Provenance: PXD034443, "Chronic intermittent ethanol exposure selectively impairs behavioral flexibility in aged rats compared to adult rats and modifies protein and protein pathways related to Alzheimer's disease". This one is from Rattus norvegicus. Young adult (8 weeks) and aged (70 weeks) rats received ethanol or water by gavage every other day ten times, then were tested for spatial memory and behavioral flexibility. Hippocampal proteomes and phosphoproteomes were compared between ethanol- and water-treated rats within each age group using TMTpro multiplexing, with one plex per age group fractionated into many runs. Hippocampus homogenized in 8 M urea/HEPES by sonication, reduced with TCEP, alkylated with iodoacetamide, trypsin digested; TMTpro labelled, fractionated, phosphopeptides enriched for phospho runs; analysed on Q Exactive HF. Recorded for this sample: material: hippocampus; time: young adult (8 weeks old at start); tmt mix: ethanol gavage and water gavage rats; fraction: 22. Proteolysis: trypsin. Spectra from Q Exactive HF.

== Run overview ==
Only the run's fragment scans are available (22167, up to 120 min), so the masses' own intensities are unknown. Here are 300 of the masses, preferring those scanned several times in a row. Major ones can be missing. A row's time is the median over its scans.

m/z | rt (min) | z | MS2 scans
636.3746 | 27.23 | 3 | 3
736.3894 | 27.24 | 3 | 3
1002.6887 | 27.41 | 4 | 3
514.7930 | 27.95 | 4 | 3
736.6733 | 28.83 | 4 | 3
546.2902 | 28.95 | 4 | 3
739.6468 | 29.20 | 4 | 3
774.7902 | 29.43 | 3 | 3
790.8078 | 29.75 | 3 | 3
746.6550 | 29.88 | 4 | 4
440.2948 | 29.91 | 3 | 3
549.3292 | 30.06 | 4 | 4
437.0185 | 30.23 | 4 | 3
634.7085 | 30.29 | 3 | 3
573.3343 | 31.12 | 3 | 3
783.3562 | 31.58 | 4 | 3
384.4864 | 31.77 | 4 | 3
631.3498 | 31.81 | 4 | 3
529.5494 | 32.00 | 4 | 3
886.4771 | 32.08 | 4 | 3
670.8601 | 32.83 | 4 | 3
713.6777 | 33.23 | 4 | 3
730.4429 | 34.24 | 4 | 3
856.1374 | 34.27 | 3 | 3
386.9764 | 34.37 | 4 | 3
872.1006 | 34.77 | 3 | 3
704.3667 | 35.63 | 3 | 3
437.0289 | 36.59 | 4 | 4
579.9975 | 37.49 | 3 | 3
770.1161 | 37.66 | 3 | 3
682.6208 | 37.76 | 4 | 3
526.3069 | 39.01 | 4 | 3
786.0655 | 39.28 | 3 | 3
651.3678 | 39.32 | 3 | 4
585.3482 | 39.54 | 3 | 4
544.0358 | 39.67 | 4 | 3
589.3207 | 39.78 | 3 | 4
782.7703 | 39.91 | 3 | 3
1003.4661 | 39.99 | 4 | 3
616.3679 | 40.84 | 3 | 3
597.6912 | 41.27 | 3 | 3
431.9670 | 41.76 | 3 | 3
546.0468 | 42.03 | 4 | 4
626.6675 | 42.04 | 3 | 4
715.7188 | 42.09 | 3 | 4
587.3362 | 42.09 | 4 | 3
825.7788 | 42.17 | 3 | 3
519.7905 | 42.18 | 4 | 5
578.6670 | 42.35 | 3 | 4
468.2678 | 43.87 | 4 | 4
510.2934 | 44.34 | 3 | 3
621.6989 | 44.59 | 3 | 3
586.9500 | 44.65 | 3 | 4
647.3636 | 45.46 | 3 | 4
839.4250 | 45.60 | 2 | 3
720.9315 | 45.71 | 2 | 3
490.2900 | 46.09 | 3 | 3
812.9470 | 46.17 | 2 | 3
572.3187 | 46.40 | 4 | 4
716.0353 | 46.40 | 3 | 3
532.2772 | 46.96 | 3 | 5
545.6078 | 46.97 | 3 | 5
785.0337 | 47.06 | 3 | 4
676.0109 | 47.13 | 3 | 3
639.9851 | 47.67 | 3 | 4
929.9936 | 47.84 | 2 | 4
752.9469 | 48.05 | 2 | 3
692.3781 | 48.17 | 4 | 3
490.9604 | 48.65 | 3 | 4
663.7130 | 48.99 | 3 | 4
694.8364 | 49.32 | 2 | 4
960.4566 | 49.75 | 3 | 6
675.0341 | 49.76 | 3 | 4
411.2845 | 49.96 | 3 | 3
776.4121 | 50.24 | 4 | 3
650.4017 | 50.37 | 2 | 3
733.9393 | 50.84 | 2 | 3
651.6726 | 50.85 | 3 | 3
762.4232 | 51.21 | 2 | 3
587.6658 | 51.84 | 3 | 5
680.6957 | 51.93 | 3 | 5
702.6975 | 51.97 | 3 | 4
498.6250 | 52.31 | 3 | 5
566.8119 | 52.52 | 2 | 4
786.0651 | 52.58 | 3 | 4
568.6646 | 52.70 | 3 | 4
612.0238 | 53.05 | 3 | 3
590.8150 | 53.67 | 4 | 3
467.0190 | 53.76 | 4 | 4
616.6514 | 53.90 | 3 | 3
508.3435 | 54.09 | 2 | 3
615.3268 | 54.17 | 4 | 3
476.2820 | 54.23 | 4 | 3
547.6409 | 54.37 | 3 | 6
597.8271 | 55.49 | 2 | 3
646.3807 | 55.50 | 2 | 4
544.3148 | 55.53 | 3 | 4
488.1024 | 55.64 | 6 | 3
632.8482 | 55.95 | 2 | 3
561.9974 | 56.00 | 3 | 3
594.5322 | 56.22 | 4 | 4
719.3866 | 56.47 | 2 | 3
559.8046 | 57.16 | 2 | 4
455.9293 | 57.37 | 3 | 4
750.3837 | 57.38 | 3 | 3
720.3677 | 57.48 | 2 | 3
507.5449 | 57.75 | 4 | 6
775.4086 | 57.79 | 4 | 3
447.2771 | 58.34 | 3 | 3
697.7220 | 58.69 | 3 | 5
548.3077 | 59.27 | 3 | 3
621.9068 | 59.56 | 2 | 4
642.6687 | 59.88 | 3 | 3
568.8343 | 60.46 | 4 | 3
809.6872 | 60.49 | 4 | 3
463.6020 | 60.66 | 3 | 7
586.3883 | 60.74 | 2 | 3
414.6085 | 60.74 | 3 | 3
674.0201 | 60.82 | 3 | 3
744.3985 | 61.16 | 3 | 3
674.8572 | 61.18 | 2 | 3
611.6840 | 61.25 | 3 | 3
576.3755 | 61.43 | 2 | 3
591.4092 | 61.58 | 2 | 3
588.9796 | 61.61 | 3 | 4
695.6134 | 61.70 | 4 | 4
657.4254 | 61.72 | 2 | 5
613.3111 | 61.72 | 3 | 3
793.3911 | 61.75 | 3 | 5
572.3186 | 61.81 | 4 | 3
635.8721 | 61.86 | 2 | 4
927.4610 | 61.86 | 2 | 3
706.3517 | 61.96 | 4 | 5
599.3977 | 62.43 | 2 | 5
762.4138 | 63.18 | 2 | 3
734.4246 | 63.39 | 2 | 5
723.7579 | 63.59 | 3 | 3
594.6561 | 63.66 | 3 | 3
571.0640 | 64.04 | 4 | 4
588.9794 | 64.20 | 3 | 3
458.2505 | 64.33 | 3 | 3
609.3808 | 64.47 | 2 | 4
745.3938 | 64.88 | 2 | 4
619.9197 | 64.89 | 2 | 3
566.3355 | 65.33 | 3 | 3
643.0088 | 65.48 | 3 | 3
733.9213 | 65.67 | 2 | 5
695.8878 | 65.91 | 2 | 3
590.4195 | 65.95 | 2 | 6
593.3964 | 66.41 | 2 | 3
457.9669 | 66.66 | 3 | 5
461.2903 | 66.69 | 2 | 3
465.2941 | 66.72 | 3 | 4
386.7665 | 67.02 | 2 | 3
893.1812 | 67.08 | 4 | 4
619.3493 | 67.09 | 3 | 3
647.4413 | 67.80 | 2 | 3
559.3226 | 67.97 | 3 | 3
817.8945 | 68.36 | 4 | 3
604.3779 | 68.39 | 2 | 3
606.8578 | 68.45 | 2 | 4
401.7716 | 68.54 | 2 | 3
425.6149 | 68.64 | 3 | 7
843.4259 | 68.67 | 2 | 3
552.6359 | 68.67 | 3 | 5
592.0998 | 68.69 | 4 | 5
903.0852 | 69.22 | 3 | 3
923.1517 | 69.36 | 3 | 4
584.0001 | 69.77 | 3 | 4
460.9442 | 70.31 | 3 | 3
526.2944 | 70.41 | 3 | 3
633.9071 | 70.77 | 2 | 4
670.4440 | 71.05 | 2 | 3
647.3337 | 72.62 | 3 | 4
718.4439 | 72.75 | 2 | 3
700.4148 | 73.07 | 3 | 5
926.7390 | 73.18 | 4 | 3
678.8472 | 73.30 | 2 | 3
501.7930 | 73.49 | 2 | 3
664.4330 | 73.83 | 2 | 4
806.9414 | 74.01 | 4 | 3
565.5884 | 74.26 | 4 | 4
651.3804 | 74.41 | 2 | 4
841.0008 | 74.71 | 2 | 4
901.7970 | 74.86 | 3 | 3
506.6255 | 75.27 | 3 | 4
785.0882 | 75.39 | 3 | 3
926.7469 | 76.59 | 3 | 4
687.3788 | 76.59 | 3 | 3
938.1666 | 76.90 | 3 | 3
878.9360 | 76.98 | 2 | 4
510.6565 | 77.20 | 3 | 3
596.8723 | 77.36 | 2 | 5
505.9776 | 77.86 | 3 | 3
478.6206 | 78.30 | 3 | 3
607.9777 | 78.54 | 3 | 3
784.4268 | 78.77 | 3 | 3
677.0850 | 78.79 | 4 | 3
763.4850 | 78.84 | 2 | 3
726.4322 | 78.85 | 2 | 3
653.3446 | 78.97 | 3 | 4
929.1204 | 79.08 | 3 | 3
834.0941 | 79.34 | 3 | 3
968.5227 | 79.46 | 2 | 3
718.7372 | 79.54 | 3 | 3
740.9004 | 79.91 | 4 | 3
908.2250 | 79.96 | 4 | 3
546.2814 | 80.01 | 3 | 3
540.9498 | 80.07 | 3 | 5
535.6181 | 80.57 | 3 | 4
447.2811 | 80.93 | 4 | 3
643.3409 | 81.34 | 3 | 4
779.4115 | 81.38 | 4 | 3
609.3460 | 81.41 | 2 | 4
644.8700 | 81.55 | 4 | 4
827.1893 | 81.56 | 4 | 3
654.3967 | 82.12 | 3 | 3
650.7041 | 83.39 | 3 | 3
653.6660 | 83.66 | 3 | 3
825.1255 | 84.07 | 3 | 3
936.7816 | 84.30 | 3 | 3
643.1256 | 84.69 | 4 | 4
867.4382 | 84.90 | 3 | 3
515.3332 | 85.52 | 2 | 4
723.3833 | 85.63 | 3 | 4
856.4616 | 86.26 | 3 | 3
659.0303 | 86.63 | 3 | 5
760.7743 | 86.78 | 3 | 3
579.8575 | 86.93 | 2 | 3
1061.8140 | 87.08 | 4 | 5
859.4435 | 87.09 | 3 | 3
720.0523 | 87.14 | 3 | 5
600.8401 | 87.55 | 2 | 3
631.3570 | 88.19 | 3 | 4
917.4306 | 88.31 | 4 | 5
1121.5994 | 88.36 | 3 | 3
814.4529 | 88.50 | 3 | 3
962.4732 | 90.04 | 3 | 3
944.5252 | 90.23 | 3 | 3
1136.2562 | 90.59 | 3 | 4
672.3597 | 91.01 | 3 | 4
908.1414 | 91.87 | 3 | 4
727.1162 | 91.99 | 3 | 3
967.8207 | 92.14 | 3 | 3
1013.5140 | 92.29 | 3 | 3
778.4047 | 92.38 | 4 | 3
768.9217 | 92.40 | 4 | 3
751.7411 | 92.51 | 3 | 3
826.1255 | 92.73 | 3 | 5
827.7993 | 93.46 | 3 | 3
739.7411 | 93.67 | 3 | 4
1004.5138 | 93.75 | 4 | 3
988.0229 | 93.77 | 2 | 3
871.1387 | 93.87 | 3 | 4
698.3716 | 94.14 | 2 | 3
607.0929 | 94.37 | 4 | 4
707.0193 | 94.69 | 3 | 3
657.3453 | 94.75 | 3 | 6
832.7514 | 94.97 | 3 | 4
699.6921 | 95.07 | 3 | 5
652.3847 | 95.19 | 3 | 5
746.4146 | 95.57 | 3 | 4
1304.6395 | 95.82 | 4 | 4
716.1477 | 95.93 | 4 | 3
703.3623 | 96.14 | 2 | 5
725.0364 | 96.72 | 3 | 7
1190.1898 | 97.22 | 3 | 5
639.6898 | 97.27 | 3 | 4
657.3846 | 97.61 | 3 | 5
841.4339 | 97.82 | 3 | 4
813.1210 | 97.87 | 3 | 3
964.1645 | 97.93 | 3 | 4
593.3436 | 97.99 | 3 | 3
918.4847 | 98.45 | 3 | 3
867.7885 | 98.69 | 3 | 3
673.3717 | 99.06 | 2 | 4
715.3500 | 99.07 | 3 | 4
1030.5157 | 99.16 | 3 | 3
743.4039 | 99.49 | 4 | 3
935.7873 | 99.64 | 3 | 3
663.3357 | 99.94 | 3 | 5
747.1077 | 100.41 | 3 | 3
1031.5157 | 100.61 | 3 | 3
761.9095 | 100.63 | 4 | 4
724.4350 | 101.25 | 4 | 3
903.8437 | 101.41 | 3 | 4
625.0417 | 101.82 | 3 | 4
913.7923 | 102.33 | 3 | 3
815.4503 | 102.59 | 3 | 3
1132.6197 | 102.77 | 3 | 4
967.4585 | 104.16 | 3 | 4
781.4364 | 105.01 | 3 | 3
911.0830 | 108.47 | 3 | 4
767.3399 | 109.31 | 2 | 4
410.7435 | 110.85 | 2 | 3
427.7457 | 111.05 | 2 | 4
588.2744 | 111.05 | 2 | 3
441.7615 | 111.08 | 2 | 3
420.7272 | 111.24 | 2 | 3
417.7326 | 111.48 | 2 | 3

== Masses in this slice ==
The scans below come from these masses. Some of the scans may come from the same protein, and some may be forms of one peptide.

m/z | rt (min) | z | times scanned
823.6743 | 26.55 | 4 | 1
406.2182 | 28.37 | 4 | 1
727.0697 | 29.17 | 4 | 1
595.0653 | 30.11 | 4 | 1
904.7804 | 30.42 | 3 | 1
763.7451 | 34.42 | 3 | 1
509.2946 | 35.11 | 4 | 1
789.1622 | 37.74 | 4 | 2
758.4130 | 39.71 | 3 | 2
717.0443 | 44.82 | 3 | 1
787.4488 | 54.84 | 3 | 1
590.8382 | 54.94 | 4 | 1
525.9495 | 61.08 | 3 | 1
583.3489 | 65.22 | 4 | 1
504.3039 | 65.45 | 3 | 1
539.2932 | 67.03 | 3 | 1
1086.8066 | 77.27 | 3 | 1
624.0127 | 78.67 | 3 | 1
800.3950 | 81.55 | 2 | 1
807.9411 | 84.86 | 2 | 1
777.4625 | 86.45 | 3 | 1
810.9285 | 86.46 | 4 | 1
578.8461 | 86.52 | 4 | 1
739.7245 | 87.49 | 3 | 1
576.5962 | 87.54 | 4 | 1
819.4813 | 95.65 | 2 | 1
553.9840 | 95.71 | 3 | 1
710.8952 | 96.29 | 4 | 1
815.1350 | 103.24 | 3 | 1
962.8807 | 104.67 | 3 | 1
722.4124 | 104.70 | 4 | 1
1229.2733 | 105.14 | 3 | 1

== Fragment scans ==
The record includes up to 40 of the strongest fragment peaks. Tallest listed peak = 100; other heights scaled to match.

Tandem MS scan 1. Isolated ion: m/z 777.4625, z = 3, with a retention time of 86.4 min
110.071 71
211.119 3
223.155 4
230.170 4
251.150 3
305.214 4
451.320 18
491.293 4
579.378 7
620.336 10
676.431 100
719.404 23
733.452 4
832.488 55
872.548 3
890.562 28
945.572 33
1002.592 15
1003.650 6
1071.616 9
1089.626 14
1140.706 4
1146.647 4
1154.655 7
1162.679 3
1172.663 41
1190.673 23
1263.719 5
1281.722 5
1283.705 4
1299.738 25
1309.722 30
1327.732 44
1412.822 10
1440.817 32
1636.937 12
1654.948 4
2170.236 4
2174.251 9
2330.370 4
Labelled peaks: 451.320 [y1] | 579.378 [y2] | 676.431 [y3] | 890.562 [y5] | 1003.650 [y6] | 1140.706 [y7] | 491.293 [b1] | 620.336 [b2] | 719.404 [b3] | 832.488 [b4] | 945.572 [b5] | 1002.592 [b6] | 1089.626 [b7] | 1190.673 [b8] | 1327.732 [b9] | 1440.817 [b10] | 1654.948 [b12] | 872.548 [y5-H2O] | 1071.616 [b7-H2O] | 1172.663 [b8-H2O] | 1309.722 [b9-H2O] | 1636.937 [b12-H2O] | 1162.679 [a8] | 1299.738 [a9] | 1412.822 [a10] | 2330.370 [precursor] | 223.155 [HI-CO internal] | 251.150 [HI internal] | 110.071 [imm H] | 305.214 [tag ion]
Ranking: {"[+304.2071]-WEVLIGSTHILTPQK[+304.2071]": "99%"}

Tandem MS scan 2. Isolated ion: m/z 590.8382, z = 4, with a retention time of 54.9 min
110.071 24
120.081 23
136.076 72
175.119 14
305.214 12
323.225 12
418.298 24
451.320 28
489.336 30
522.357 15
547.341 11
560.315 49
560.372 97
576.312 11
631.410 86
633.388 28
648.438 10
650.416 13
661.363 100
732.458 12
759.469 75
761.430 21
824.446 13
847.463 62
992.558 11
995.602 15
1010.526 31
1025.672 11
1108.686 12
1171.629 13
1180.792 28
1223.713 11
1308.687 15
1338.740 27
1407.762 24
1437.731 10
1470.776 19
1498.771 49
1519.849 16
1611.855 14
Labelled peaks: 451.320 [y1] | 522.357 [y2] | 650.416 [y3] | 995.602 [b3] | 1108.686 [b4] | 1223.713 [b5] | 1338.740 [b6] | 1498.771 [b7] | 1611.855 [b8] | 633.388 [y3-NH3] | 732.458 [y4-NH3] | 560.315 [y7-H2O++] | 661.363 [b6-NH3++] | 1470.776 [a7] | 305.214 [tag ion]
Ranking: {"[+304.2071]-EK[+304.2071]EIDDC[+57.0215]LVQAK[+304.2071]": "99%"}

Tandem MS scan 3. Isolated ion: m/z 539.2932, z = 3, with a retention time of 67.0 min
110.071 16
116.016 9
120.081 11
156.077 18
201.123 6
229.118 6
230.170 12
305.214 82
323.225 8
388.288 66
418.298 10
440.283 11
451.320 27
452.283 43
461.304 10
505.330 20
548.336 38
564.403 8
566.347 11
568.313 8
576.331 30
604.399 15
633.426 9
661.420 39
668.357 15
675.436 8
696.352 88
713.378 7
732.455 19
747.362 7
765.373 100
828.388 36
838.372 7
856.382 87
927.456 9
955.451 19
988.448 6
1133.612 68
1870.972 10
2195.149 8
Labelled peaks: 451.320 [y1] | 548.336 [y2] | 661.420 [y3] | 452.283 [b1] | 696.352 [b3] | 856.382 [b4] | 955.451 [b5] | 838.372 [b4-H2O] | 668.357 [a3] | 828.388 [a4] | 927.456 [a5] | 120.081 [imm F] | 305.214 [tag ion]
Ranking: {"[+304.2071]-FDEC[+57.0215]VLD[-18.0106]K[+304.2071]": "90%"}

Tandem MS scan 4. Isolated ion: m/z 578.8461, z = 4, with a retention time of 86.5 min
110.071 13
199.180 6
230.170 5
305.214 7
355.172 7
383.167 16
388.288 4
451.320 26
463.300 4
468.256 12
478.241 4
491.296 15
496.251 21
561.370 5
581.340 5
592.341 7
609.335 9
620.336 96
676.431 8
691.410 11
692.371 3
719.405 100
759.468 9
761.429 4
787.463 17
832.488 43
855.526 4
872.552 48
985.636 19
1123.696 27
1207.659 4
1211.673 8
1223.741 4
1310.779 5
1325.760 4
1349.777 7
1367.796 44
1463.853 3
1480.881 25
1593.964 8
Against scan 1, the neutral mass is about 18.01 Da lighter. Shared peaks include scan 1's b1, b2, b3, b4, y1 and y3. Shifted by that mass: that scan's y5 to 872.552, y6 to 985.636.
Labelled peaks: 451.320 [y1] | 676.431 [y3] | 759.468 [y4] | 872.552 [y5] | 985.636 [y6] | 1223.741 [y8] | 1310.779 [y9] | 1367.796 [y10] | 1480.881 [y11] | 1593.964 [y12] | 491.296 [b1] | 620.336 [b2] | 719.405 [b3] | 832.488 [b4] | 561.370 [y2-H2O] | 855.526 [y5-NH3] | 1349.777 [y10-H2O] | 1463.853 [y11-NH3] | 463.300 [a1] | 592.341 [a2] | 691.410 [a3] | 383.167 [GSTH internal] | 110.071 [imm H] | 305.214 [tag ion]
Ranking: {"[+304.2071]-WEVLIGSTHILT[-18.0106]PQK[+304.2071]": "90%"}

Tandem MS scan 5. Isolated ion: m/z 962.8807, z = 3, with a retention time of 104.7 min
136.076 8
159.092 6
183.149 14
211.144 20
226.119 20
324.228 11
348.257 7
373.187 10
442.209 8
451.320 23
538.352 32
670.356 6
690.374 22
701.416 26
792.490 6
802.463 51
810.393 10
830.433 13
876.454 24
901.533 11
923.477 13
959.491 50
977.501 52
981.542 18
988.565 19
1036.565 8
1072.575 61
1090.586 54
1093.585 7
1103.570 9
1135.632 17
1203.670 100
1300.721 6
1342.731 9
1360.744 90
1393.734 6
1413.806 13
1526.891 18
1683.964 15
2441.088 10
Labelled peaks: 451.320 [y1] | 538.352 [y2] | 701.416 [y3] | 802.463 [y4] | 901.533 [y5] | 988.565 [y6] | 1135.632 [y7] | 1360.744 [y9] | 1683.964 [y12] | 690.374 [b4] | 876.454 [b5] | 977.501 [b6] | 1090.586 [b7] | 1203.670 [b8] | 1300.721 [b9] | 1413.806 [b10] | 1526.891 [b11] | 1342.731 [y9-H2O] | 959.491 [b6-H2O] | 1072.575 [b7-H2O] | 183.149 [LP-CO internal] | 211.144 [LP internal] | 226.119 [PQ internal] | 324.228 [ILP internal] | 373.187 [PQF internal] | 136.076 [imm Y] | 159.092 [imm W]
Ranking: {"[+304.2071]-QEGAWTILPLLPQFSVTYSK[+304.2071]": "99%"}

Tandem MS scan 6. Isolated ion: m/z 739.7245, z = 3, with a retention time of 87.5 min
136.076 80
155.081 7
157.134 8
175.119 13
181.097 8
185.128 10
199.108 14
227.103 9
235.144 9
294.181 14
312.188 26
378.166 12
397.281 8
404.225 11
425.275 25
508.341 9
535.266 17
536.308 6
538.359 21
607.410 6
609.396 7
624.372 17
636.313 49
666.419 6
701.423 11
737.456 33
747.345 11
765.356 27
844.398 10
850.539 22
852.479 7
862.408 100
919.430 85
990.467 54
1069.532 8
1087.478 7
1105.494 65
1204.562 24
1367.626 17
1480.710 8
Labelled peaks: 175.119 [y1] | 404.225 [y3] | 535.266 [y4] | 636.313 [y5] | 765.356 [y6] | 862.408 [y7] | 919.430 [y8] | 990.467 [y9] | 1105.494 [y10] | 1204.562 [y11] | 1367.626 [y12] | 1480.710 [y13] | 185.128 [b2] | 624.372 [b6] | 737.456 [b7] | 850.539 [b8] | 747.345 [y6-H2O] | 844.398 [y7-H2O] | 1087.478 [y10-H2O] | 157.134 [a2] | 155.081 [GP internal] | 181.097 [PT-H2O internal] | 199.108 [PT internal] | 227.103 [PE internal] | 378.166 [YVD internal] | 425.275 [PTLL internal] | 538.359 [PTLLL internal] | 701.423 [PTLLLY internal] | 136.076 [imm Y]
Ranking: {"IAQPTLLLYVDAGPETMTQR": "99%"}

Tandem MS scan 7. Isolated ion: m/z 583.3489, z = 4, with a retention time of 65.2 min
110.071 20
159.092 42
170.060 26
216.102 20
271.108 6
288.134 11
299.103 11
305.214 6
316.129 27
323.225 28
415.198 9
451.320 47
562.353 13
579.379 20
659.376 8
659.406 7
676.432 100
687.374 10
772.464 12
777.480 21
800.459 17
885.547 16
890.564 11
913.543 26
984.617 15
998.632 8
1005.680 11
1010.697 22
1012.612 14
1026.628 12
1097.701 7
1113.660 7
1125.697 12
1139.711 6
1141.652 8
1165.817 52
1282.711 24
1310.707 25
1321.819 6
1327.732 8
The same neutral mass as scan 1, in a different charge state, but 21 min earlier. The peaks in common include that scan's b9, y1, y2, y3 and y5.
Labelled peaks: 451.320 [y1] | 579.379 [y2] | 676.432 [y3] | 777.480 [y4] | 890.564 [y5] | 1327.732 [b9] | 562.353 [y2-NH3] | 659.406 [y3-NH3] | 110.071 [imm H] | 159.092 [imm W] | 305.214 [tag ion]
Ranking: {"[+304.2071]-WEVLIGSTHILTPQK[+304.2071]": "90%"}

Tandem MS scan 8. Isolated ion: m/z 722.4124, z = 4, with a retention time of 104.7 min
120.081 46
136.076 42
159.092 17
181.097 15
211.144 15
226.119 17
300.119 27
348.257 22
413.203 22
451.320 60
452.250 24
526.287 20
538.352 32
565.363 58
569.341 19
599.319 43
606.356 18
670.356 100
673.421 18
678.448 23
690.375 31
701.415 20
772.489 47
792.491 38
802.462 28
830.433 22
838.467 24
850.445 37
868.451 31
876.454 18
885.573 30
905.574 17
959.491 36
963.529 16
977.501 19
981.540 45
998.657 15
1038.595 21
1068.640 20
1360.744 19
The same neutral mass as scan 5, at another charge and at about the same time. The peaks in common include scan 5's b4, b5, b6, y1, y2, y3, y4 and y9.
Labelled peaks: 451.320 [y1] | 538.352 [y2] | 701.415 [y3] | 802.462 [y4] | 1360.744 [y9] | 690.375 [b4] | 876.454 [b5] | 977.501 [b6] | 959.491 [b6-H2O] | 120.081 [imm F] | 136.076 [imm Y] | 159.092 [imm W]
Ranking: {"[+304.2071]-QEGAWTILPLLPQFSVTYSK[+304.2071]": "90%"}
Likely co-fragmented peptide: [+304.2071]-M[+15.9949]FAPTLPSDLLVNVYINLNK[+304.2071] [z=4] - 565.363 [y2] | 599.319 [b2] | 670.356 [b3] | 678.448 [y3] | 792.491 [y4] | 868.451 [b5] | 905.574 [y5] | 981.540 [b6] | 1068.640 [y6]

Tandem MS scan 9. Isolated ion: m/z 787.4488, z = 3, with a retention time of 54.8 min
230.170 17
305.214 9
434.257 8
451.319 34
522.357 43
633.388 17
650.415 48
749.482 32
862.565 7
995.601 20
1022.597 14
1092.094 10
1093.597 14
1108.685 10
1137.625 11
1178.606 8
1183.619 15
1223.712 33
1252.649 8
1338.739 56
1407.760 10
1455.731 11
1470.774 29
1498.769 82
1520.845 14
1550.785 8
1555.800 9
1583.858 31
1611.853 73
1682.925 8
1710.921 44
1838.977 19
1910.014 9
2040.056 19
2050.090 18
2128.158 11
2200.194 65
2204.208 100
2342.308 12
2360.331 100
Same neutral mass as scan 2, at another charge and at about the same time. Recurring here: that scan's b4, b5, b6, b7, b8, y1, y2 and y3.
Labelled peaks: 451.319 [y1] | 522.357 [y2] | 650.415 [y3] | 749.482 [y4] | 862.565 [y5] | 1022.597 [y6] | 1137.625 [y7] | 1252.649 [y8] | 434.257 [b1] | 995.601 [b3] | 1108.685 [b4] | 1223.712 [b5] | 1338.739 [b6] | 1498.769 [b7] | 1611.853 [b8] | 1710.921 [b9] | 1838.977 [b10] | 1910.014 [b11] | 633.388 [y3-NH3] | 1470.774 [a7] | 1583.858 [a8] | 1682.925 [a9] | 2360.331 [precursor] | 305.214 [tag ion]
Ranking: {"[+304.2071]-EK[+304.2071]EIDDC[+57.0215]LVQAK[+304.2071]": "99%"}

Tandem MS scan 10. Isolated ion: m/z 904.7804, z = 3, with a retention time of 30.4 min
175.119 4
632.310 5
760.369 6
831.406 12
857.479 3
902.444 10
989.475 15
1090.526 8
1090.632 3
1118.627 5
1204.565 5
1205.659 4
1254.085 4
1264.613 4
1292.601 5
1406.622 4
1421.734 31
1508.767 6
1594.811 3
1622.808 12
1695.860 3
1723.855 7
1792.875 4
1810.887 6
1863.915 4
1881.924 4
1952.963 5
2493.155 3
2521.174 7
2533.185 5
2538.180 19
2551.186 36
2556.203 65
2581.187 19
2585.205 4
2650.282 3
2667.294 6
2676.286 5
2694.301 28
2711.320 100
Labelled peaks: 175.119 [y1] | 632.310 [y5] | 760.369 [y6] | 831.406 [y7] | 902.444 [y8] | 989.475 [y9] | 1090.526 [y10] | 1204.565 [y11] | 1406.622 [y13] | 1118.627 [b7] | 1205.659 [b8] | 1421.734 [b10] | 1508.767 [b11] | 1622.808 [b12] | 1723.855 [b13] | 1810.887 [b14] | 1881.924 [b15] | 1952.963 [b16] | 857.479 [b5-NH3] | 1792.875 [b14-H2O] | 1863.915 [b15-H2O] | 2521.174 [b21-NH3] | 1090.632 [a7] | 1594.811 [a12] | 1695.860 [a13]
Ranking: {"[+304.2071]-QRPTSPFSTDSNTSAAQNQSQR": "99%"}

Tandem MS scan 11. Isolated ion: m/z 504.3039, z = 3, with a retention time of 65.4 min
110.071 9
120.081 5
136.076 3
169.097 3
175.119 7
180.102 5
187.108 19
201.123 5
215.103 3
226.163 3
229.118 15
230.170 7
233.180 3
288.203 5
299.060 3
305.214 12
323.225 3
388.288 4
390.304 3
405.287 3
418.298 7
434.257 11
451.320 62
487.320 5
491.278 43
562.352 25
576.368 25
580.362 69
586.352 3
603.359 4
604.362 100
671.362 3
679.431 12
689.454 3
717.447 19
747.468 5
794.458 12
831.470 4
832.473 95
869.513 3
Labelled peaks: 451.320 [y1] | 226.163 [y1++] | 580.362 [y2] | 679.431 [y3] | 794.458 [y4] | 434.257 [b1] | 491.278 [b2] | 604.362 [b3] | 717.447 [b4] | 832.473 [b5] | 562.352 [y2-H2O] | 586.352 [b3-H2O] | 576.368 [a3] | 689.454 [a4] | 187.108 [DV-CO internal] | 201.123 [LD-CO internal] | 215.103 [DV internal] | 229.118 [LD internal] | 305.214 [tag ion]
Ranking: {"[+304.2071]-EGLLDVEK[+304.2071]": "99%"}

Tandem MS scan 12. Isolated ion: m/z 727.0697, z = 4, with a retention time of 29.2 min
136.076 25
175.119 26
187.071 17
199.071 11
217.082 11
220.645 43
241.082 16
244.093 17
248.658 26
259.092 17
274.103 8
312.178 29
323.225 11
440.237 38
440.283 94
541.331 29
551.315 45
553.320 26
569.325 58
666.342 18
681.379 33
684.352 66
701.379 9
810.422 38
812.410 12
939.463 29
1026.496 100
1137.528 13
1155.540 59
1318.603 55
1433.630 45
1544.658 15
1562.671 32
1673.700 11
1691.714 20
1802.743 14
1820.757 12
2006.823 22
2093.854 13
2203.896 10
Labelled peaks: 175.119 [y1] | 312.178 [y2] | 440.237 [y3] | 553.320 [y4] | 681.379 [y5] | 810.422 [y6] | 939.463 [y7] | 1026.496 [y8] | 1155.540 [y9] | 1318.603 [y10] | 1433.630 [y11] | 1562.671 [y12] | 1691.714 [y13] | 1820.757 [y14] | 2006.823 [y16] | 2093.854 [y17] | 569.325 [b2] | 684.352 [b3] | 812.410 [b4] | 1137.528 [y9-H2O] | 1544.658 [y12-H2O] | 1673.700 [y13-H2O] | 1802.743 [y14-H2O] | 2203.896 [y18-H2O] | 551.315 [b2-H2O] | 666.342 [b3-H2O] | 440.283 [a1] | 541.331 [a2] | 187.071 [GE internal] | 199.071 [TD-H2O internal] | 217.082 [TD internal] | 241.082 [EE-H2O internal] | 244.093 [DQ internal] | 259.092 [EE internal] | 274.103 [SGE internal] | 136.076 [imm Y]
Ranking: {"[+304.2071]-YTDQSGEEEEDYESEEQIQHR": "99%"}

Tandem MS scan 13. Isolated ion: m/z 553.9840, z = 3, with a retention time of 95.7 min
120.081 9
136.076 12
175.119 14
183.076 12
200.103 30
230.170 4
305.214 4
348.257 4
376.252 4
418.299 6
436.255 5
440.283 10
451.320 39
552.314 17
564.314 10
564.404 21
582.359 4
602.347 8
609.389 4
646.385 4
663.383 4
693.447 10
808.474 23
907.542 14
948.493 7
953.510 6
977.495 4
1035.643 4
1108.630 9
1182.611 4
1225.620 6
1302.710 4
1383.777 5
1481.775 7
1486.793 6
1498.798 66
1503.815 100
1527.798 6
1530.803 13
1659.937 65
Labelled peaks: 175.119 [y1] | 552.314 [y4] | 418.299 [b1] | 1108.630 [b7] | 1225.620 [y10-NH3] | 1659.937 [precursor] | 136.076 [imm Y] | 305.214 [tag ion]
Ranking: {"[+304.2071]-IVNLLNDLYTR plus a sodium ion in place of a proton (+21.982 Da), site not determined": "20%", "[+304.2071]-MQIPAGPSSRRR": "10%", "none of these": "70%"}

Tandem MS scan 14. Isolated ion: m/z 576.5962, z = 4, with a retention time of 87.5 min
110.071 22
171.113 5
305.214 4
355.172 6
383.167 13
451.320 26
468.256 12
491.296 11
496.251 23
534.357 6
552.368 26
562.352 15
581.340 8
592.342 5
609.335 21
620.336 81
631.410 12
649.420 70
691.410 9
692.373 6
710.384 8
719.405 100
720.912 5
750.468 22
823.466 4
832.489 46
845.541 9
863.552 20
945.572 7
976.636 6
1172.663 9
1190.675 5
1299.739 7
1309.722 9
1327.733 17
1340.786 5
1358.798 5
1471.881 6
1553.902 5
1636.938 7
Labelled peaks: 451.320 [y1] | 552.368 [y2] | 649.420 [y3] | 750.468 [y4] | 863.552 [y5] | 976.636 [y6] | 1358.798 [y10] | 1471.881 [y11] | 491.296 [b1] | 620.336 [b2] | 719.405 [b3] | 832.489 [b4] | 945.572 [b5] | 1190.675 [b8] | 1327.733 [b9] | 720.912 [b10++] | 1553.902 [b11] | 534.357 [y2-H2O] | 631.410 [y3-H2O] | 845.541 [y5-H2O] | 1340.786 [y10-H2O] | 1172.663 [b8-H2O] | 1309.722 [b9-H2O] | 1636.938 [b12-H2O] | 592.342 [a2] | 691.410 [a3] | 1299.739 [a9] | 171.113 [IG internal] | 383.167 [GSTH internal] | 110.071 [imm H] | 305.214 [tag ion]
Ranking: {"[+304.2071]-WEVLIGSTHILTPTK[+304.2071]": "99%"}

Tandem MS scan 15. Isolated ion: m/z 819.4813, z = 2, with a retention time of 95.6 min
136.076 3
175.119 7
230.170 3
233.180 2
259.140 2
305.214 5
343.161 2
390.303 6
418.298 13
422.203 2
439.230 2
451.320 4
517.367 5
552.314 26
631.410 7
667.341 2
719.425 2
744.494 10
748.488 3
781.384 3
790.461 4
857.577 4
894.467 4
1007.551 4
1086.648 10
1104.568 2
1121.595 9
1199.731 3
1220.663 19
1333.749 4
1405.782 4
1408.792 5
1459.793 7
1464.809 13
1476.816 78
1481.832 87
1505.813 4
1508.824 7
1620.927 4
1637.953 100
Labelled peaks: 175.119 [y1] | 439.230 [y3] | 552.314 [y4] | 667.341 [y5] | 781.384 [y6] | 894.467 [y7] | 1007.551 [y8] | 1121.595 [y9] | 1220.663 [y10] | 418.298 [b1] | 517.367 [b2] | 631.410 [b3] | 744.494 [b4] | 857.577 [b5] | 1086.648 [b7] | 1199.731 [b8] | 259.140 [y2-NH3] | 422.203 [y3-NH3] | 1104.568 [y9-NH3] | 390.303 [a1] | 1637.953 [precursor] | 343.161 [LND internal] | 136.076 [imm Y] | 305.214 [tag ion]
Ranking: {"[+304.2071]-IVNLLNDLYTR": "99%"}

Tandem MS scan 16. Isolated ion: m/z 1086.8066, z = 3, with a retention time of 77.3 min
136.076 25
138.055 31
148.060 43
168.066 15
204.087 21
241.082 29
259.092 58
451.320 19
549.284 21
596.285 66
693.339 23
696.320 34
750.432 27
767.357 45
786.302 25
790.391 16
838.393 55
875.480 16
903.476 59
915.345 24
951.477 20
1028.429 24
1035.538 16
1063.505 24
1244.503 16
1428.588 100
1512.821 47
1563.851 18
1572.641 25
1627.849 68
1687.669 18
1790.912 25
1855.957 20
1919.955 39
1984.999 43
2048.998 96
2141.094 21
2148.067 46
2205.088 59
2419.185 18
Labelled peaks: 786.302 [y6] | 915.345 [y7] | 1028.429 [y8] | 1244.503 [y10] | 1428.588 [y12] | 1572.641 [y14] | 1687.669 [y15] | 596.285 [b2] | 693.339 [b3] | 790.391 [b4] | 903.476 [b5] | 1063.505 [b6] | 875.480 [a5] | 136.076 [imm Y]
Ranking: {"[+304.2071]-MC[+57.0215]PPLC[+57.0215]SYSGLN[+0.9840]GSPSSELEC[+57.0215]C[+57.0215]GAYR isolated at M+1": "90%"}

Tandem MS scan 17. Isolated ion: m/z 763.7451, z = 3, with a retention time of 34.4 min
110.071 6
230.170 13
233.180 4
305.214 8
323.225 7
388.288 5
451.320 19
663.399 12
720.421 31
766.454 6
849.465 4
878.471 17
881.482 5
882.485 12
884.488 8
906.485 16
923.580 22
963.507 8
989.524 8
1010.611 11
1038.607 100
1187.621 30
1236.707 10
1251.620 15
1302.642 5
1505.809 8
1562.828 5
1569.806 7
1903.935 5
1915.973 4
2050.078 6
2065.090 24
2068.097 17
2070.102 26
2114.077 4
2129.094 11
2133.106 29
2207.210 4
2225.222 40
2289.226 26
Labelled peaks: 451.320 [y1] | 663.399 [y3] | 720.421 [y4] | 849.465 [y5] | 906.485 [y6] | 1251.620 [y9] | 923.580 [b3] | 1038.607 [b4] | 1236.707 [b6] | 1569.806 [b9] | 989.524 [y7-CH4SO] | 1187.621 [y9-CH4SO] | 1302.642 [y10-CH4SO] | 1505.809 [b9-CH4SO] | 1562.828 [b10-CH4SO] | 1010.611 [a4] | 2289.226 [precursor] | 305.214 [tag ion]
Ranking: {"[+304.2071]-K[+304.2071]ADDPTM[+15.9949]GEGPDK[+304.2071]": "98%"}

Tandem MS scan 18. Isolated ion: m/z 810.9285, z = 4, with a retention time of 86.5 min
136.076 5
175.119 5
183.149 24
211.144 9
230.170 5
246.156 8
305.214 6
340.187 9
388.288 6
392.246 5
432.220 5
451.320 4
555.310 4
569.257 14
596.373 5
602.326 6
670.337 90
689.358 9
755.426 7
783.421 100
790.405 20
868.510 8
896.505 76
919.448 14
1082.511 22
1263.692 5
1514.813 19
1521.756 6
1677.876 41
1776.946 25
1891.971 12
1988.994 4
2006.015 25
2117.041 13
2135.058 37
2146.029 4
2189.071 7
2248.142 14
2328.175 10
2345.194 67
Labelled peaks: 175.119 [y1] | 246.156 [y2] | 432.220 [y4] | 602.326 [y6] | 689.358 [y7] | 790.405 [y8] | 919.448 [y9] | 1082.511 [y10] | 1514.813 [y11] | 1677.876 [y12] | 1776.946 [y13] | 1891.971 [y14] | 2006.015 [y15] | 2135.058 [y16] | 2248.142 [y17] | 2345.194 [y18] | 392.246 [b1] | 555.310 [b2] | 670.337 [b3] | 783.421 [b4] | 896.505 [b5] | 1988.994 [y15-NH3] | 2117.041 [y16-H2O] | 2328.175 [y18-NH3] | 755.426 [a4] | 868.510 [a5] | 183.149 [LP-CO internal] | 211.144 [LP internal] | 340.187 [PIE internal] | 569.257 [PIEND internal] | 596.373 [YK[+304.2071] internal] | 136.076 [imm Y] | 305.214 [tag ion]
Ranking: {"[+304.2071]-SYDLLPIENDVYK[+304.2071]YETSGIGEAR": "99%"}

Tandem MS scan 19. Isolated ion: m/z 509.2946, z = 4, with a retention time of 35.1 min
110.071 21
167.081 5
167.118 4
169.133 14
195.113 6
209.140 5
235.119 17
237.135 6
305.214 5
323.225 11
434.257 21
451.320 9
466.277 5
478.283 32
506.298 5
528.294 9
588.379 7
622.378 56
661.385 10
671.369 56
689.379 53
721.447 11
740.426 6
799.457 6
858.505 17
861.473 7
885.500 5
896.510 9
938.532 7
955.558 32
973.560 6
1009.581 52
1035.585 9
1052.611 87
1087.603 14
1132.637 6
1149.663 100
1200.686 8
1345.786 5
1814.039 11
Labelled peaks: 622.378 [y5] | 721.447 [y6] | 858.505 [y7] | 955.558 [y8] | 478.283 [y8++] | 1052.611 [y9] | 1149.663 [y10] | 1345.786 [y12] | 434.257 [b1] | 689.379 [b4] | 885.500 [b6] | 938.532 [y8-NH3] | 1035.585 [y9-NH3] | 1132.637 [y10-NH3] | 671.369 [b4-H2O] | 661.385 [a4] | 167.118 [PP-CO internal] | 195.113 [PP internal] | 209.140 [HV-CO internal] | 235.119 [PH internal] | 237.135 [HV internal] | 528.294 [PPPHV internal] | 110.071 [imm H] | 305.214 [tag ion]
Ranking: {"[+304.2071]-EAPSPVPPPHVPPRPR": "99%"}

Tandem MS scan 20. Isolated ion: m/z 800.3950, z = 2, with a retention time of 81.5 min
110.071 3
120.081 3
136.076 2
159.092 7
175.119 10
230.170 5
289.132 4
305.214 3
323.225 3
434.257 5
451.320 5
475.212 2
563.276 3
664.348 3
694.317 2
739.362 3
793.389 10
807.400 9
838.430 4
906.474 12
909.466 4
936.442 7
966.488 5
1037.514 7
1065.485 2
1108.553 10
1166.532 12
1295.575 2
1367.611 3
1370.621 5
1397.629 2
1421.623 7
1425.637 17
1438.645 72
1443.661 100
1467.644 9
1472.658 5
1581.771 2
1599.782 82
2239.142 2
Labelled peaks: 175.119 [y1] | 563.276 [y4] | 694.317 [y5] | 807.400 [y6] | 936.442 [y7] | 1065.485 [y8] | 1166.532 [y9] | 434.257 [b1] | 664.348 [b3] | 793.389 [b4] | 906.474 [b5] | 1037.514 [b6] | 1108.553 [b7] | 289.132 [y2-NH3] | 475.212 [y3-NH3] | 1599.782 [precursor] | 159.092 [imm W] | 305.214 [tag ion]
Ranking: {"[+304.2071]-ETEELMAWMR": "99%"}

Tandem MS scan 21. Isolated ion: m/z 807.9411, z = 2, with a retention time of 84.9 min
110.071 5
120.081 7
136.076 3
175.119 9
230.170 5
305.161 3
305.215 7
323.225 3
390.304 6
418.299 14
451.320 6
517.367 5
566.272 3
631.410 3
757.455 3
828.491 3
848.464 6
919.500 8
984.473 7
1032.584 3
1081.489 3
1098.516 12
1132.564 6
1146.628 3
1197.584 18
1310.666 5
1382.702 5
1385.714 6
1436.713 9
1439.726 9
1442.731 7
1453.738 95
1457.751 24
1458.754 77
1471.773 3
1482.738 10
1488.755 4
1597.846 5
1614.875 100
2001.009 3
Labelled peaks: 175.119 [y1] | 984.473 [y8] | 1098.516 [y9] | 1197.584 [y10] | 418.299 [b1] | 517.367 [b2] | 631.410 [b3] | 848.464 [b5] | 919.500 [b6] | 1032.584 [b7] | 1146.628 [b8] | 305.161 [y2-NH3] | 566.272 [y4-NH3] | 1081.489 [y9-NH3] | 390.304 [a1] | 1614.875 [precursor] | 120.081 [imm F] | 305.215 [tag ion]
Ranking: {"[+304.2071]-LVNGC[+57.0215]ALNFFR": "99%"}

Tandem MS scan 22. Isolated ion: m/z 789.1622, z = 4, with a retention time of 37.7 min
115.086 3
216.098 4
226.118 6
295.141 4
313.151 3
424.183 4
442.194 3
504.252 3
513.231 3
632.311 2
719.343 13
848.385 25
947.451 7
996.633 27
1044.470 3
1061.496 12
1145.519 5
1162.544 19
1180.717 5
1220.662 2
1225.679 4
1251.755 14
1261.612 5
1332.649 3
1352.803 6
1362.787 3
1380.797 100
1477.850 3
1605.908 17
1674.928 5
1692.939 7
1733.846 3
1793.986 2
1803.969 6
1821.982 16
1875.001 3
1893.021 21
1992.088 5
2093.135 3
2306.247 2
Labelled peaks: 504.252 [y4] | 632.311 [y5] | 719.343 [y6] | 848.385 [y7] | 947.451 [y8] | 1061.496 [y9] | 1162.544 [y10] | 1261.612 [y11] | 1332.649 [y12] | 996.633 [b4] | 1180.717 [b6] | 1251.755 [b7] | 1380.797 [b8] | 1477.850 [b9] | 1605.908 [b10] | 1692.939 [b11] | 1821.982 [b12] | 1893.021 [b13] | 1992.088 [b14] | 2093.135 [b15] | 2306.247 [b17] | 1044.470 [y9-NH3] | 1145.519 [y10-NH3] | 1362.787 [b8-H2O] | 1674.928 [b11-H2O] | 1803.969 [b12-H2O] | 1875.001 [b13-H2O] | 1352.803 [a8] | 1793.986 [a12] | 216.098 [QS internal] | 226.118 [PQ internal] | 295.141 [PQS-H2O internal] | 313.151 [PQS internal] | 442.194 [EPQS internal] | 513.231 [PQSEA internal]
Ranking: {"[+304.2071]-TGTK[+304.2071]PSAEPQSEAVTNVESQNTNR": "99%"}

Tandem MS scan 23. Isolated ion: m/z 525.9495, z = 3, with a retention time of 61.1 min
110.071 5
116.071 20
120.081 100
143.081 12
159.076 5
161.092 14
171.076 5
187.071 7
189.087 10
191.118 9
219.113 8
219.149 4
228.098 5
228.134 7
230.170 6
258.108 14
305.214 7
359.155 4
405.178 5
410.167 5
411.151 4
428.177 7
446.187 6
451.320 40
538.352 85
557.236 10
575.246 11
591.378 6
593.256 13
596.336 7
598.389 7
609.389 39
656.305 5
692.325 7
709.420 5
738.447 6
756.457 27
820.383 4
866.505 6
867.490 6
Labelled peaks: 451.320 [y1] | 538.352 [y2] | 609.389 [y3] | 756.457 [y4] | 189.087 [b2] | 446.187 [b5] | 593.256 [b6] | 692.325 [b7] | 820.383 [b8] | 591.378 [y3-H2O] | 738.447 [y4-H2O] | 866.505 [y5-H2O] | 867.490 [y5-NH3] | 171.076 [b2-H2O] | 228.098 [b3-H2O] | 428.177 [b5-H2O] | 575.246 [b6-H2O] | 161.092 [a2] | 159.076 [TG internal] | 187.071 [GE internal] | 191.118 [AF-CO internal] | 219.113 [AF internal] | 228.134 [VQ internal] | 258.108 [GEA internal] | 359.155 [TGEA internal] | 405.178 [GEAF internal] | 120.081 [imm F] | 305.214 [tag ion]
Ranking: {"STGEAFVQFASK[+304.2071]": "99%"}

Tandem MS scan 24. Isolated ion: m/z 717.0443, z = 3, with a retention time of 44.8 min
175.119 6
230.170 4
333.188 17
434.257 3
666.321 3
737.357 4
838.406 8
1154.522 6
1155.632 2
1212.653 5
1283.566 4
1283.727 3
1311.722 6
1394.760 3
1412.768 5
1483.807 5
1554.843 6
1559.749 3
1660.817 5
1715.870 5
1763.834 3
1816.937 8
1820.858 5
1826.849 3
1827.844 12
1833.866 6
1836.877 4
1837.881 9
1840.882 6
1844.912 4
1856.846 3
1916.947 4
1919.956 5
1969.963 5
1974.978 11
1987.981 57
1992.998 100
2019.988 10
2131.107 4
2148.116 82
Labelled peaks: 175.119 [y1] | 333.188 [y3] | 666.321 [y6] | 737.357 [y7] | 838.406 [y8] | 1154.522 [y11] | 1283.566 [y12] | 1715.870 [y13] | 434.257 [b1] | 1155.632 [b4] | 1212.653 [b5] | 1311.722 [b6] | 1412.768 [b7] | 1483.807 [b8] | 1554.843 [b9] | 1816.937 [b11] | 1394.760 [b7-H2O] | 1283.727 [a6]
Ranking: {"[+304.2071]-EK[+304.2071]EC[+57.0215]GVTAAFDASR": "99%"}

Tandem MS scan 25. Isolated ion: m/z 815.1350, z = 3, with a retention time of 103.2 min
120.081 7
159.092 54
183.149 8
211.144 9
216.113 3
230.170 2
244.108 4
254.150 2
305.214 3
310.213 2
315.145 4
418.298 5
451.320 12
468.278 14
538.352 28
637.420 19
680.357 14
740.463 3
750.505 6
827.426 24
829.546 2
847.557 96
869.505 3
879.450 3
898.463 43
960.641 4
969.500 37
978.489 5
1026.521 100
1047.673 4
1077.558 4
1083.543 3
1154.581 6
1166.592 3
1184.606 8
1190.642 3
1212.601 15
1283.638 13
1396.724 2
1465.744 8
Labelled peaks: 451.320 [y1] | 538.352 [y2] | 637.420 [y3] | 750.505 [y4] | 847.557 [y5] | 960.641 [y6] | 1047.673 [y7] | 468.278 [b1] | 680.357 [b3] | 827.426 [b4] | 898.463 [b5] | 969.500 [b6] | 1026.521 [b7] | 1212.601 [b8] | 1283.638 [b9] | 1396.724 [b10] | 829.546 [y5-H2O] | 1465.744 [b11-H2O] | 1184.606 [a8] | 183.149 [IP-CO internal] | 211.144 [IP internal] | 216.113 [GW-CO internal] | 244.108 [GW internal] | 310.213 [PLV internal] | 315.145 [AGW internal] | 120.081 [imm F] | 159.092 [imm W] | 305.214 [tag ion]
Ranking: {"[+304.2071]-YPDFAAGWALSIPLVSK[+304.2071]": "99%"}
Likely co-fragmented peptide: [+304.2071]-IPPGAEASNILVGELEFLDR [z=3] - 740.463 [b5] | 869.505 [b6] | 978.489 [y8] | 1077.558 [y9] | 1190.642 [y10]

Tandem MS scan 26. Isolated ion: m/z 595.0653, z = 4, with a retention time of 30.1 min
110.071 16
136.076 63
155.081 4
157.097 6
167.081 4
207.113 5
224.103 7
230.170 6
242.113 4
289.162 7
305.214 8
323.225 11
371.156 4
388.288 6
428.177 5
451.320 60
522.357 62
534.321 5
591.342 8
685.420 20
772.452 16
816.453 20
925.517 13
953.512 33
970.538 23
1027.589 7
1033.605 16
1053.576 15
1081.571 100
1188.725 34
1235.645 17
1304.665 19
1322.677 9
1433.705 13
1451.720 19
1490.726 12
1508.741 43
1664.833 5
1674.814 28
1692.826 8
Labelled peaks: 451.320 [y1] | 522.357 [y2] | 685.420 [y3] | 772.452 [y4] | 534.321 [b2] | 591.342 [b3] | 816.453 [b5] | 953.512 [b6] | 1081.571 [b7] | 1235.645 [b9] | 1322.677 [b10] | 1451.720 [b11] | 1508.741 [b12] | 1692.826 [b14] | 1304.665 [b10-H2O] | 1433.705 [b11-H2O] | 1490.726 [b12-H2O] | 1674.814 [b14-H2O] | 925.517 [a6] | 1053.576 [a7] | 1664.833 [a14] | 155.081 [GP internal] | 224.103 [PGS-H2O internal] | 242.113 [PGS internal] | 371.156 [PGSE internal] | 428.177 [PGSEG internal] | 110.071 [imm H] | 136.076 [imm Y] | 305.214 [tag ion]
Ranking: {"[+304.2071]-TQGPQHQPGSEGPSYAK[+304.2071]": "99%"}

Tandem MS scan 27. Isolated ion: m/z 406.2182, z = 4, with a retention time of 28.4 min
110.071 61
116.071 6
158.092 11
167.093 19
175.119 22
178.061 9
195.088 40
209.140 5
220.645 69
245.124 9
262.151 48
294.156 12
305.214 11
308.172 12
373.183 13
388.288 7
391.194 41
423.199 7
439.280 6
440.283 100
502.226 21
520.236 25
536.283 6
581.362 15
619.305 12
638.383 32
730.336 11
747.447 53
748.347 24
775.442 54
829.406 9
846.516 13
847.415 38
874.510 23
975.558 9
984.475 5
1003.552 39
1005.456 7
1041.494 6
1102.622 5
Labelled peaks: 175.119 [y1] | 262.151 [y2] | 391.194 [y3] | 520.236 [y4] | 619.305 [y5] | 748.347 [y6] | 847.415 [y7] | 984.475 [y8] | 1041.494 [y9] | 581.362 [b2] | 638.383 [b3] | 775.442 [b4] | 874.510 [b5] | 1003.552 [b6] | 1102.622 [b7] | 158.092 [y1-NH3] | 245.124 [y2-NH3] | 373.183 [y3-H2O] | 502.226 [y4-H2O] | 730.336 [y6-H2O] | 829.406 [y7-H2O] | 440.283 [a1] | 747.447 [a4] | 846.516 [a5] | 975.558 [a6] | 167.093 [GH-CO internal] | 195.088 [GH internal] | 294.156 [GHV internal] | 308.172 [LGH internal] | 423.199 [GHVE internal] | 110.071 [imm H] | 305.214 [tag ion]
Ranking: {"[+304.2071]-YLGHVEVEESR": "99%"}

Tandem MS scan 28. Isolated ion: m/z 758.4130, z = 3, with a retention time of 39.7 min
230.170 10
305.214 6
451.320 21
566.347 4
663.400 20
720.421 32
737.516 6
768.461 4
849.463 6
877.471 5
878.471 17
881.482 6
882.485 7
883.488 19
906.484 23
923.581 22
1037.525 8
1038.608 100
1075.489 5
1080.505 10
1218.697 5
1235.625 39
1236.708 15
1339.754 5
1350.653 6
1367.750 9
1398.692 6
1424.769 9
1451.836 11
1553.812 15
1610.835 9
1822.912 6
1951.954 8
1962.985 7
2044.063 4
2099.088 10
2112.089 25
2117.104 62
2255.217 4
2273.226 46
Against scan 17, this peptide measures about 16.00 Da lighter. Shared peaks include scan 17's b3, b4, b6, y1, y3, y4, y5 and y6. Moved by the same mass: that scan's b9 to 1553.812, y9 to 1235.625.
Labelled peaks: 451.320 [y1] | 566.347 [y2] | 663.400 [y3] | 720.421 [y4] | 849.463 [y5] | 906.484 [y6] | 1037.525 [y7] | 1235.625 [y9] | 1350.653 [y10] | 737.516 [b1] | 923.581 [b3] | 1038.608 [b4] | 1236.708 [b6] | 1367.750 [b7] | 1424.769 [b8] | 1553.812 [b9] | 1610.835 [b10] | 1822.912 [b12] | 1218.697 [b6-H2O] | 1339.754 [a7] | 2273.226 [precursor] | 305.214 [tag ion]
Ranking: {"[+304.2071]-K[+304.2071]ADDPTMGEGPDK[+304.2071]": "99%"}

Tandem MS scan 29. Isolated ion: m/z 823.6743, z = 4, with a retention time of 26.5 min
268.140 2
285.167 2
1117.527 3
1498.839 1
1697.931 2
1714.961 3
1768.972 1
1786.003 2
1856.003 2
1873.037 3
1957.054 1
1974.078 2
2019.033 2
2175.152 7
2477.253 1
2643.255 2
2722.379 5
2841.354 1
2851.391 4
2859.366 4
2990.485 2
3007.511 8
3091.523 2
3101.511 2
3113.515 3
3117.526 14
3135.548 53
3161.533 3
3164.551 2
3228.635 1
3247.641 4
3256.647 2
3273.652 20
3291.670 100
Labelled peaks: 1714.961 [y12] | 1786.003 [y13] | 1873.037 [y14] | 1974.078 [y15] | 2175.152 [y17] | 2722.379 [y22] | 3007.511 [y25] | 285.167 [b2] | 1117.527 [b10] | 2643.255 [b24] | 2841.354 [b26] | 1498.839 [y10-NH3] | 1697.931 [y12-NH3] | 1768.972 [y13-NH3] | 1856.003 [y14-NH3] | 1957.054 [y15-NH3] | 2990.485 [y25-NH3] | 268.140 [b2-NH3] | 3291.670 [precursor]
Ranking: {"QRPTSPFSTDSNTSAAQNQSQRPRPTK[+304.2071]": "90%"}

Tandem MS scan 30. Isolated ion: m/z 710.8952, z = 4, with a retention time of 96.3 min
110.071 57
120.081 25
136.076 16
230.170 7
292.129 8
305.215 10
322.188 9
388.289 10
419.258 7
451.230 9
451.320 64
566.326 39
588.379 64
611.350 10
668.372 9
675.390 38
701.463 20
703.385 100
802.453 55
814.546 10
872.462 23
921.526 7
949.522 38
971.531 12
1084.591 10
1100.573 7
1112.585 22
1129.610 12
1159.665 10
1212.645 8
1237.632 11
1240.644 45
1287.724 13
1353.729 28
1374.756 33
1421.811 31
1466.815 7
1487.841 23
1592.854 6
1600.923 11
Labelled peaks: 451.320 [y1] | 588.379 [y2] | 701.463 [y3] | 814.546 [y4] | 1159.665 [y7] | 1287.724 [y9] | 1374.756 [y10] | 1487.841 [y11] | 1600.923 [y12] | 419.258 [b1] | 566.326 [b2] | 703.385 [b3] | 802.453 [b4] | 949.522 [b5] | 1112.585 [b6] | 1240.644 [b7] | 1353.729 [b8] | 1466.815 [b9] | 1129.610 [y17-NH3++] | 1592.854 [b11-H2O] | 675.390 [a3] | 921.526 [a5] | 1084.591 [a6] | 1212.645 [a7] | 292.129 [YQ internal] | 110.071 [imm H] | 120.081 [imm F] | 136.076 [imm Y] | 305.215 [tag ion]
Ranking: {"[+304.2071]-NFHVFYQLLSGASEELLHK[+304.2071]": "99%"}

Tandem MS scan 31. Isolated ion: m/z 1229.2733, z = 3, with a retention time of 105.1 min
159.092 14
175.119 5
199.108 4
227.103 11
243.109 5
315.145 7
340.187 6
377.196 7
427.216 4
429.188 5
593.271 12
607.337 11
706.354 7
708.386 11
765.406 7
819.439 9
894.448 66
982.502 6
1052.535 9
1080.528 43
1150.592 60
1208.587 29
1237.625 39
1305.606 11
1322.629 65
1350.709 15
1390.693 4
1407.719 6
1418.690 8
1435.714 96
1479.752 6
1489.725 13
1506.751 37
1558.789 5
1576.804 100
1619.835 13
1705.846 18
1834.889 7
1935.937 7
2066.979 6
Labelled peaks: 175.119 [y1] | 377.196 [y3] | 593.271 [y5] | 706.354 [y6] | 819.439 [y7] | 982.502 [y8] | 1150.592 [y10] | 1237.625 [y11] | 1350.709 [y12] | 1479.752 [y13] | 1576.804 [y14] | 1705.846 [y15] | 1834.889 [y16] | 1935.937 [y17] | 2066.979 [y18] | 1489.725 [y26++] | 607.337 [b3] | 708.386 [b4] | 765.406 [b5] | 894.448 [b6] | 1080.528 [b7] | 1208.587 [b8] | 1322.629 [b9] | 1435.714 [b10] | 1506.751 [b11] | 1619.835 [b12] | 1558.789 [y14-H2O] | 1305.606 [b9-NH3] | 1418.690 [b10-NH3] | 1052.535 [a7] | 1407.719 [a10] | 199.108 [EP-CO internal] | 227.103 [EP internal] | 243.109 [QN internal] | 315.145 [WQ internal] | 340.187 [PEL internal] | 427.216 [PELS internal] | 429.188 [WQN internal] | 159.092 [imm W]
Ranking: {"[+304.2071]-SSQTGEWQNIAIMTEEPELSPAYLISEAMR": "99%"}

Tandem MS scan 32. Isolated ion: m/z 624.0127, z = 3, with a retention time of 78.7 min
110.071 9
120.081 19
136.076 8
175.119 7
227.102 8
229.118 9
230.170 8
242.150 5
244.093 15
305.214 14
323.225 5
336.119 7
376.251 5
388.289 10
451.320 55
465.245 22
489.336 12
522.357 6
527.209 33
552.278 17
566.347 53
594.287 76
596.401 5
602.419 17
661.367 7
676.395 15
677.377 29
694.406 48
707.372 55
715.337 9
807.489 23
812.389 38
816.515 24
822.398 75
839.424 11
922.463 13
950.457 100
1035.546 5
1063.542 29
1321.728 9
Labelled peaks: 451.320 [y1] | 566.347 [y2] | 694.406 [y3] | 807.489 [y4] | 465.245 [b1] | 594.287 [b2] | 707.372 [b3] | 822.398 [b4] | 950.457 [b5] | 1063.542 [b6] | 676.395 [y3-H2O] | 677.377 [y3-NH3] | 922.463 [a5] | 1035.546 [a6] | 229.118 [LD internal] | 242.150 [QL internal] | 244.093 [DQ internal] | 305.214 [tag ion]
Ranking: {"[+304.2071]-C[+57.0215]ELDQLLQDK[+304.2071]": "99%"}

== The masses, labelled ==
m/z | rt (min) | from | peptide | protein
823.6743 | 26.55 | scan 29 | QRPTSPFSTDSNTSAAQNQSQRPRPTK[+304.2071] | Robo2
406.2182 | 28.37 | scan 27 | [+304.2071]-YLGHVEVEESR | Numbl
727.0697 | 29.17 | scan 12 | [+304.2071]-YTDQSGEEEEDYESEEQIQHR | Coq9
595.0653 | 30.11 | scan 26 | [+304.2071]-TQGPQHQPGSEGPSYAK[+304.2071] | Timm50
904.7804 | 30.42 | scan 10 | [+304.2071]-QRPTSPFSTDSNTSAAQNQSQR | Robo2
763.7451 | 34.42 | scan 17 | [+304.2071]-K[+304.2071]ADDPTM[+15.9949]GEGPDK[+304.2071] | Stxbp1
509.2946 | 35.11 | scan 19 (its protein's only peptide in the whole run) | [+304.2071]-EAPSPVPPPHVPPRPR | a variant or close relative of Sorbs2 (rests on one peptide)
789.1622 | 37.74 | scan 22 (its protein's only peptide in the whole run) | [+304.2071]-TGTK[+304.2071]PSAEPQSEAVTNVESQNTNR | Lrfn5 (rests on one peptide)
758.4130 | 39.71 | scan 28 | [+304.2071]-K[+304.2071]ADDPTMGEGPDK[+304.2071] | Stxbp1
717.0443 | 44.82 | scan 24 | [+304.2071]-EK[+304.2071]EC[+57.0215]GVTAAFDASR | Numbl
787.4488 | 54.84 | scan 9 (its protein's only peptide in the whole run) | [+304.2071]-EK[+304.2071]EIDDC[+57.0215]LVQAK[+304.2071] | Reep1 (rests on one peptide)
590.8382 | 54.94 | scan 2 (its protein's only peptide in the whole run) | [+304.2071]-EK[+304.2071]EIDDC[+57.0215]LVQAK[+304.2071] | Reep1 (rests on one peptide)
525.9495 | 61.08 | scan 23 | STGEAFVQFASK[+304.2071] | Hnrnph3
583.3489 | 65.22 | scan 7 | [+304.2071]-WEVLIGSTHILTPQK[+304.2071] | Stxbp1
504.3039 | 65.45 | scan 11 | [+304.2071]-EGLLDVEK[+304.2071] | Gucy1b1
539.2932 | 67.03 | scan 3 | [+304.2071]-FDEC[+57.0215]VLD[-18.0106]K[+304.2071] | Ndufa8
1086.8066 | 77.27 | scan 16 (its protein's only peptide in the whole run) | [+304.2071]-MC[+57.0215]PPLC[+57.0215]SYSGLN[+0.9840]GSPSSELEC[+57.0215]C[+57.0215]GAYR isolated at M+1 | Sorbs2 (rests on one peptide)
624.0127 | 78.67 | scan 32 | [+304.2071]-C[+57.0215]ELDQLLQDK[+304.2071] | Dhx57
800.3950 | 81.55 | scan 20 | [+304.2071]-ETEELMAWMR | Trap1
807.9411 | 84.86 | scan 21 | [+304.2071]-LVNGC[+57.0215]ALNFFR | Ndufa8
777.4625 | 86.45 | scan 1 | [+304.2071]-WEVLIGSTHILTPQK[+304.2071] | Stxbp1
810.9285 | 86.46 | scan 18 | [+304.2071]-SYDLLPIENDVYK[+304.2071]YETSGIGEAR | Stxbp1
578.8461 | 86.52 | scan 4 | [+304.2071]-WEVLIGSTHILT[-18.0106]PQK[+304.2071] | Stxbp1
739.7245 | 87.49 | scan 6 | IAQPTLLLYVDAGPETMTQR | Ak1
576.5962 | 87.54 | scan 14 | [+304.2071]-WEVLIGSTHILTPTK[+304.2071] | a variant or close relative of Stxbp1
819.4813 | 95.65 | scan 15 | [+304.2071]-IVNLLNDLYTR | Gucy1b1
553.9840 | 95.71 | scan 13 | [+304.2071]-IVNLLNDLYTR, carrying a sodium ion in place of a proton (+21.982 Da) at an undetermined site (only a guess) | Gucy1b1, if the peptide is right
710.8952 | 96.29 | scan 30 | [+304.2071]-NFHVFYQLLSGASEELLHK[+304.2071] | Myo1b
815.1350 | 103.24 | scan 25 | [+304.2071]-YPDFAAGWALSIPLVSK[+304.2071] | B3glct
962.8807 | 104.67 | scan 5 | [+304.2071]-QEGAWTILPLLPQFSVTYSK[+304.2071] | B3glct
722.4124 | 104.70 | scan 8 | [+304.2071]-QEGAWTILPLLPQFSVTYSK[+304.2071] | B3glct
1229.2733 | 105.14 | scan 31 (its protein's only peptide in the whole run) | [+304.2071]-SSQTGEWQNIAIMTEEPELSPAYLISEAMR | Gfod1 (rests on one peptide)

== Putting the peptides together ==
- Scans 1, 4, 7, 14, 17, 18 and 28: 4 peptides of Syntaxin-binding protein 1 (Stxbp1, P61765) or of its close relatives.
- Scans 3 and 21: 2 peptides of NADH dehydrogenase [ubiquinone] 1 alpha subcomplex subunit 8 (Ndufa8, F7EXQ7). These scans cover residues 113-123 and 158-165 of its 223 residues.
- Scans 5, 8 and 25: 2 peptides of Beta 3-glucosyltransferase (B3glct, A0ABK0LW29). These scans cover residues 179-198 and 258-274 of its 573 residues.
- Scans 10 and 29: 2 peptides of Roundabout guidance receptor 2 (Robo2, A0ABK0LCL0). These scans cover residues 1350-1376 of its 1554 residues.
- Scans 11 and 15: 2 peptides of Guanylate cyclase soluble subunit beta-1 (Gucy1b1, P20595). These scans cover residues 282-289 and 446-456 of its 619 residues. Scan 13 may belong here too.
- Scans 16 and 19: 2 peptides of Sorbin and SH3 domain-containing protein 2 (Sorbs2, O35413) or of its close relatives.
- Scans 24 and 27: 2 peptides of Numb-like protein (Numbl, A1L1I3). These scans cover residues 84-94 and 203-216 of its 614 residues.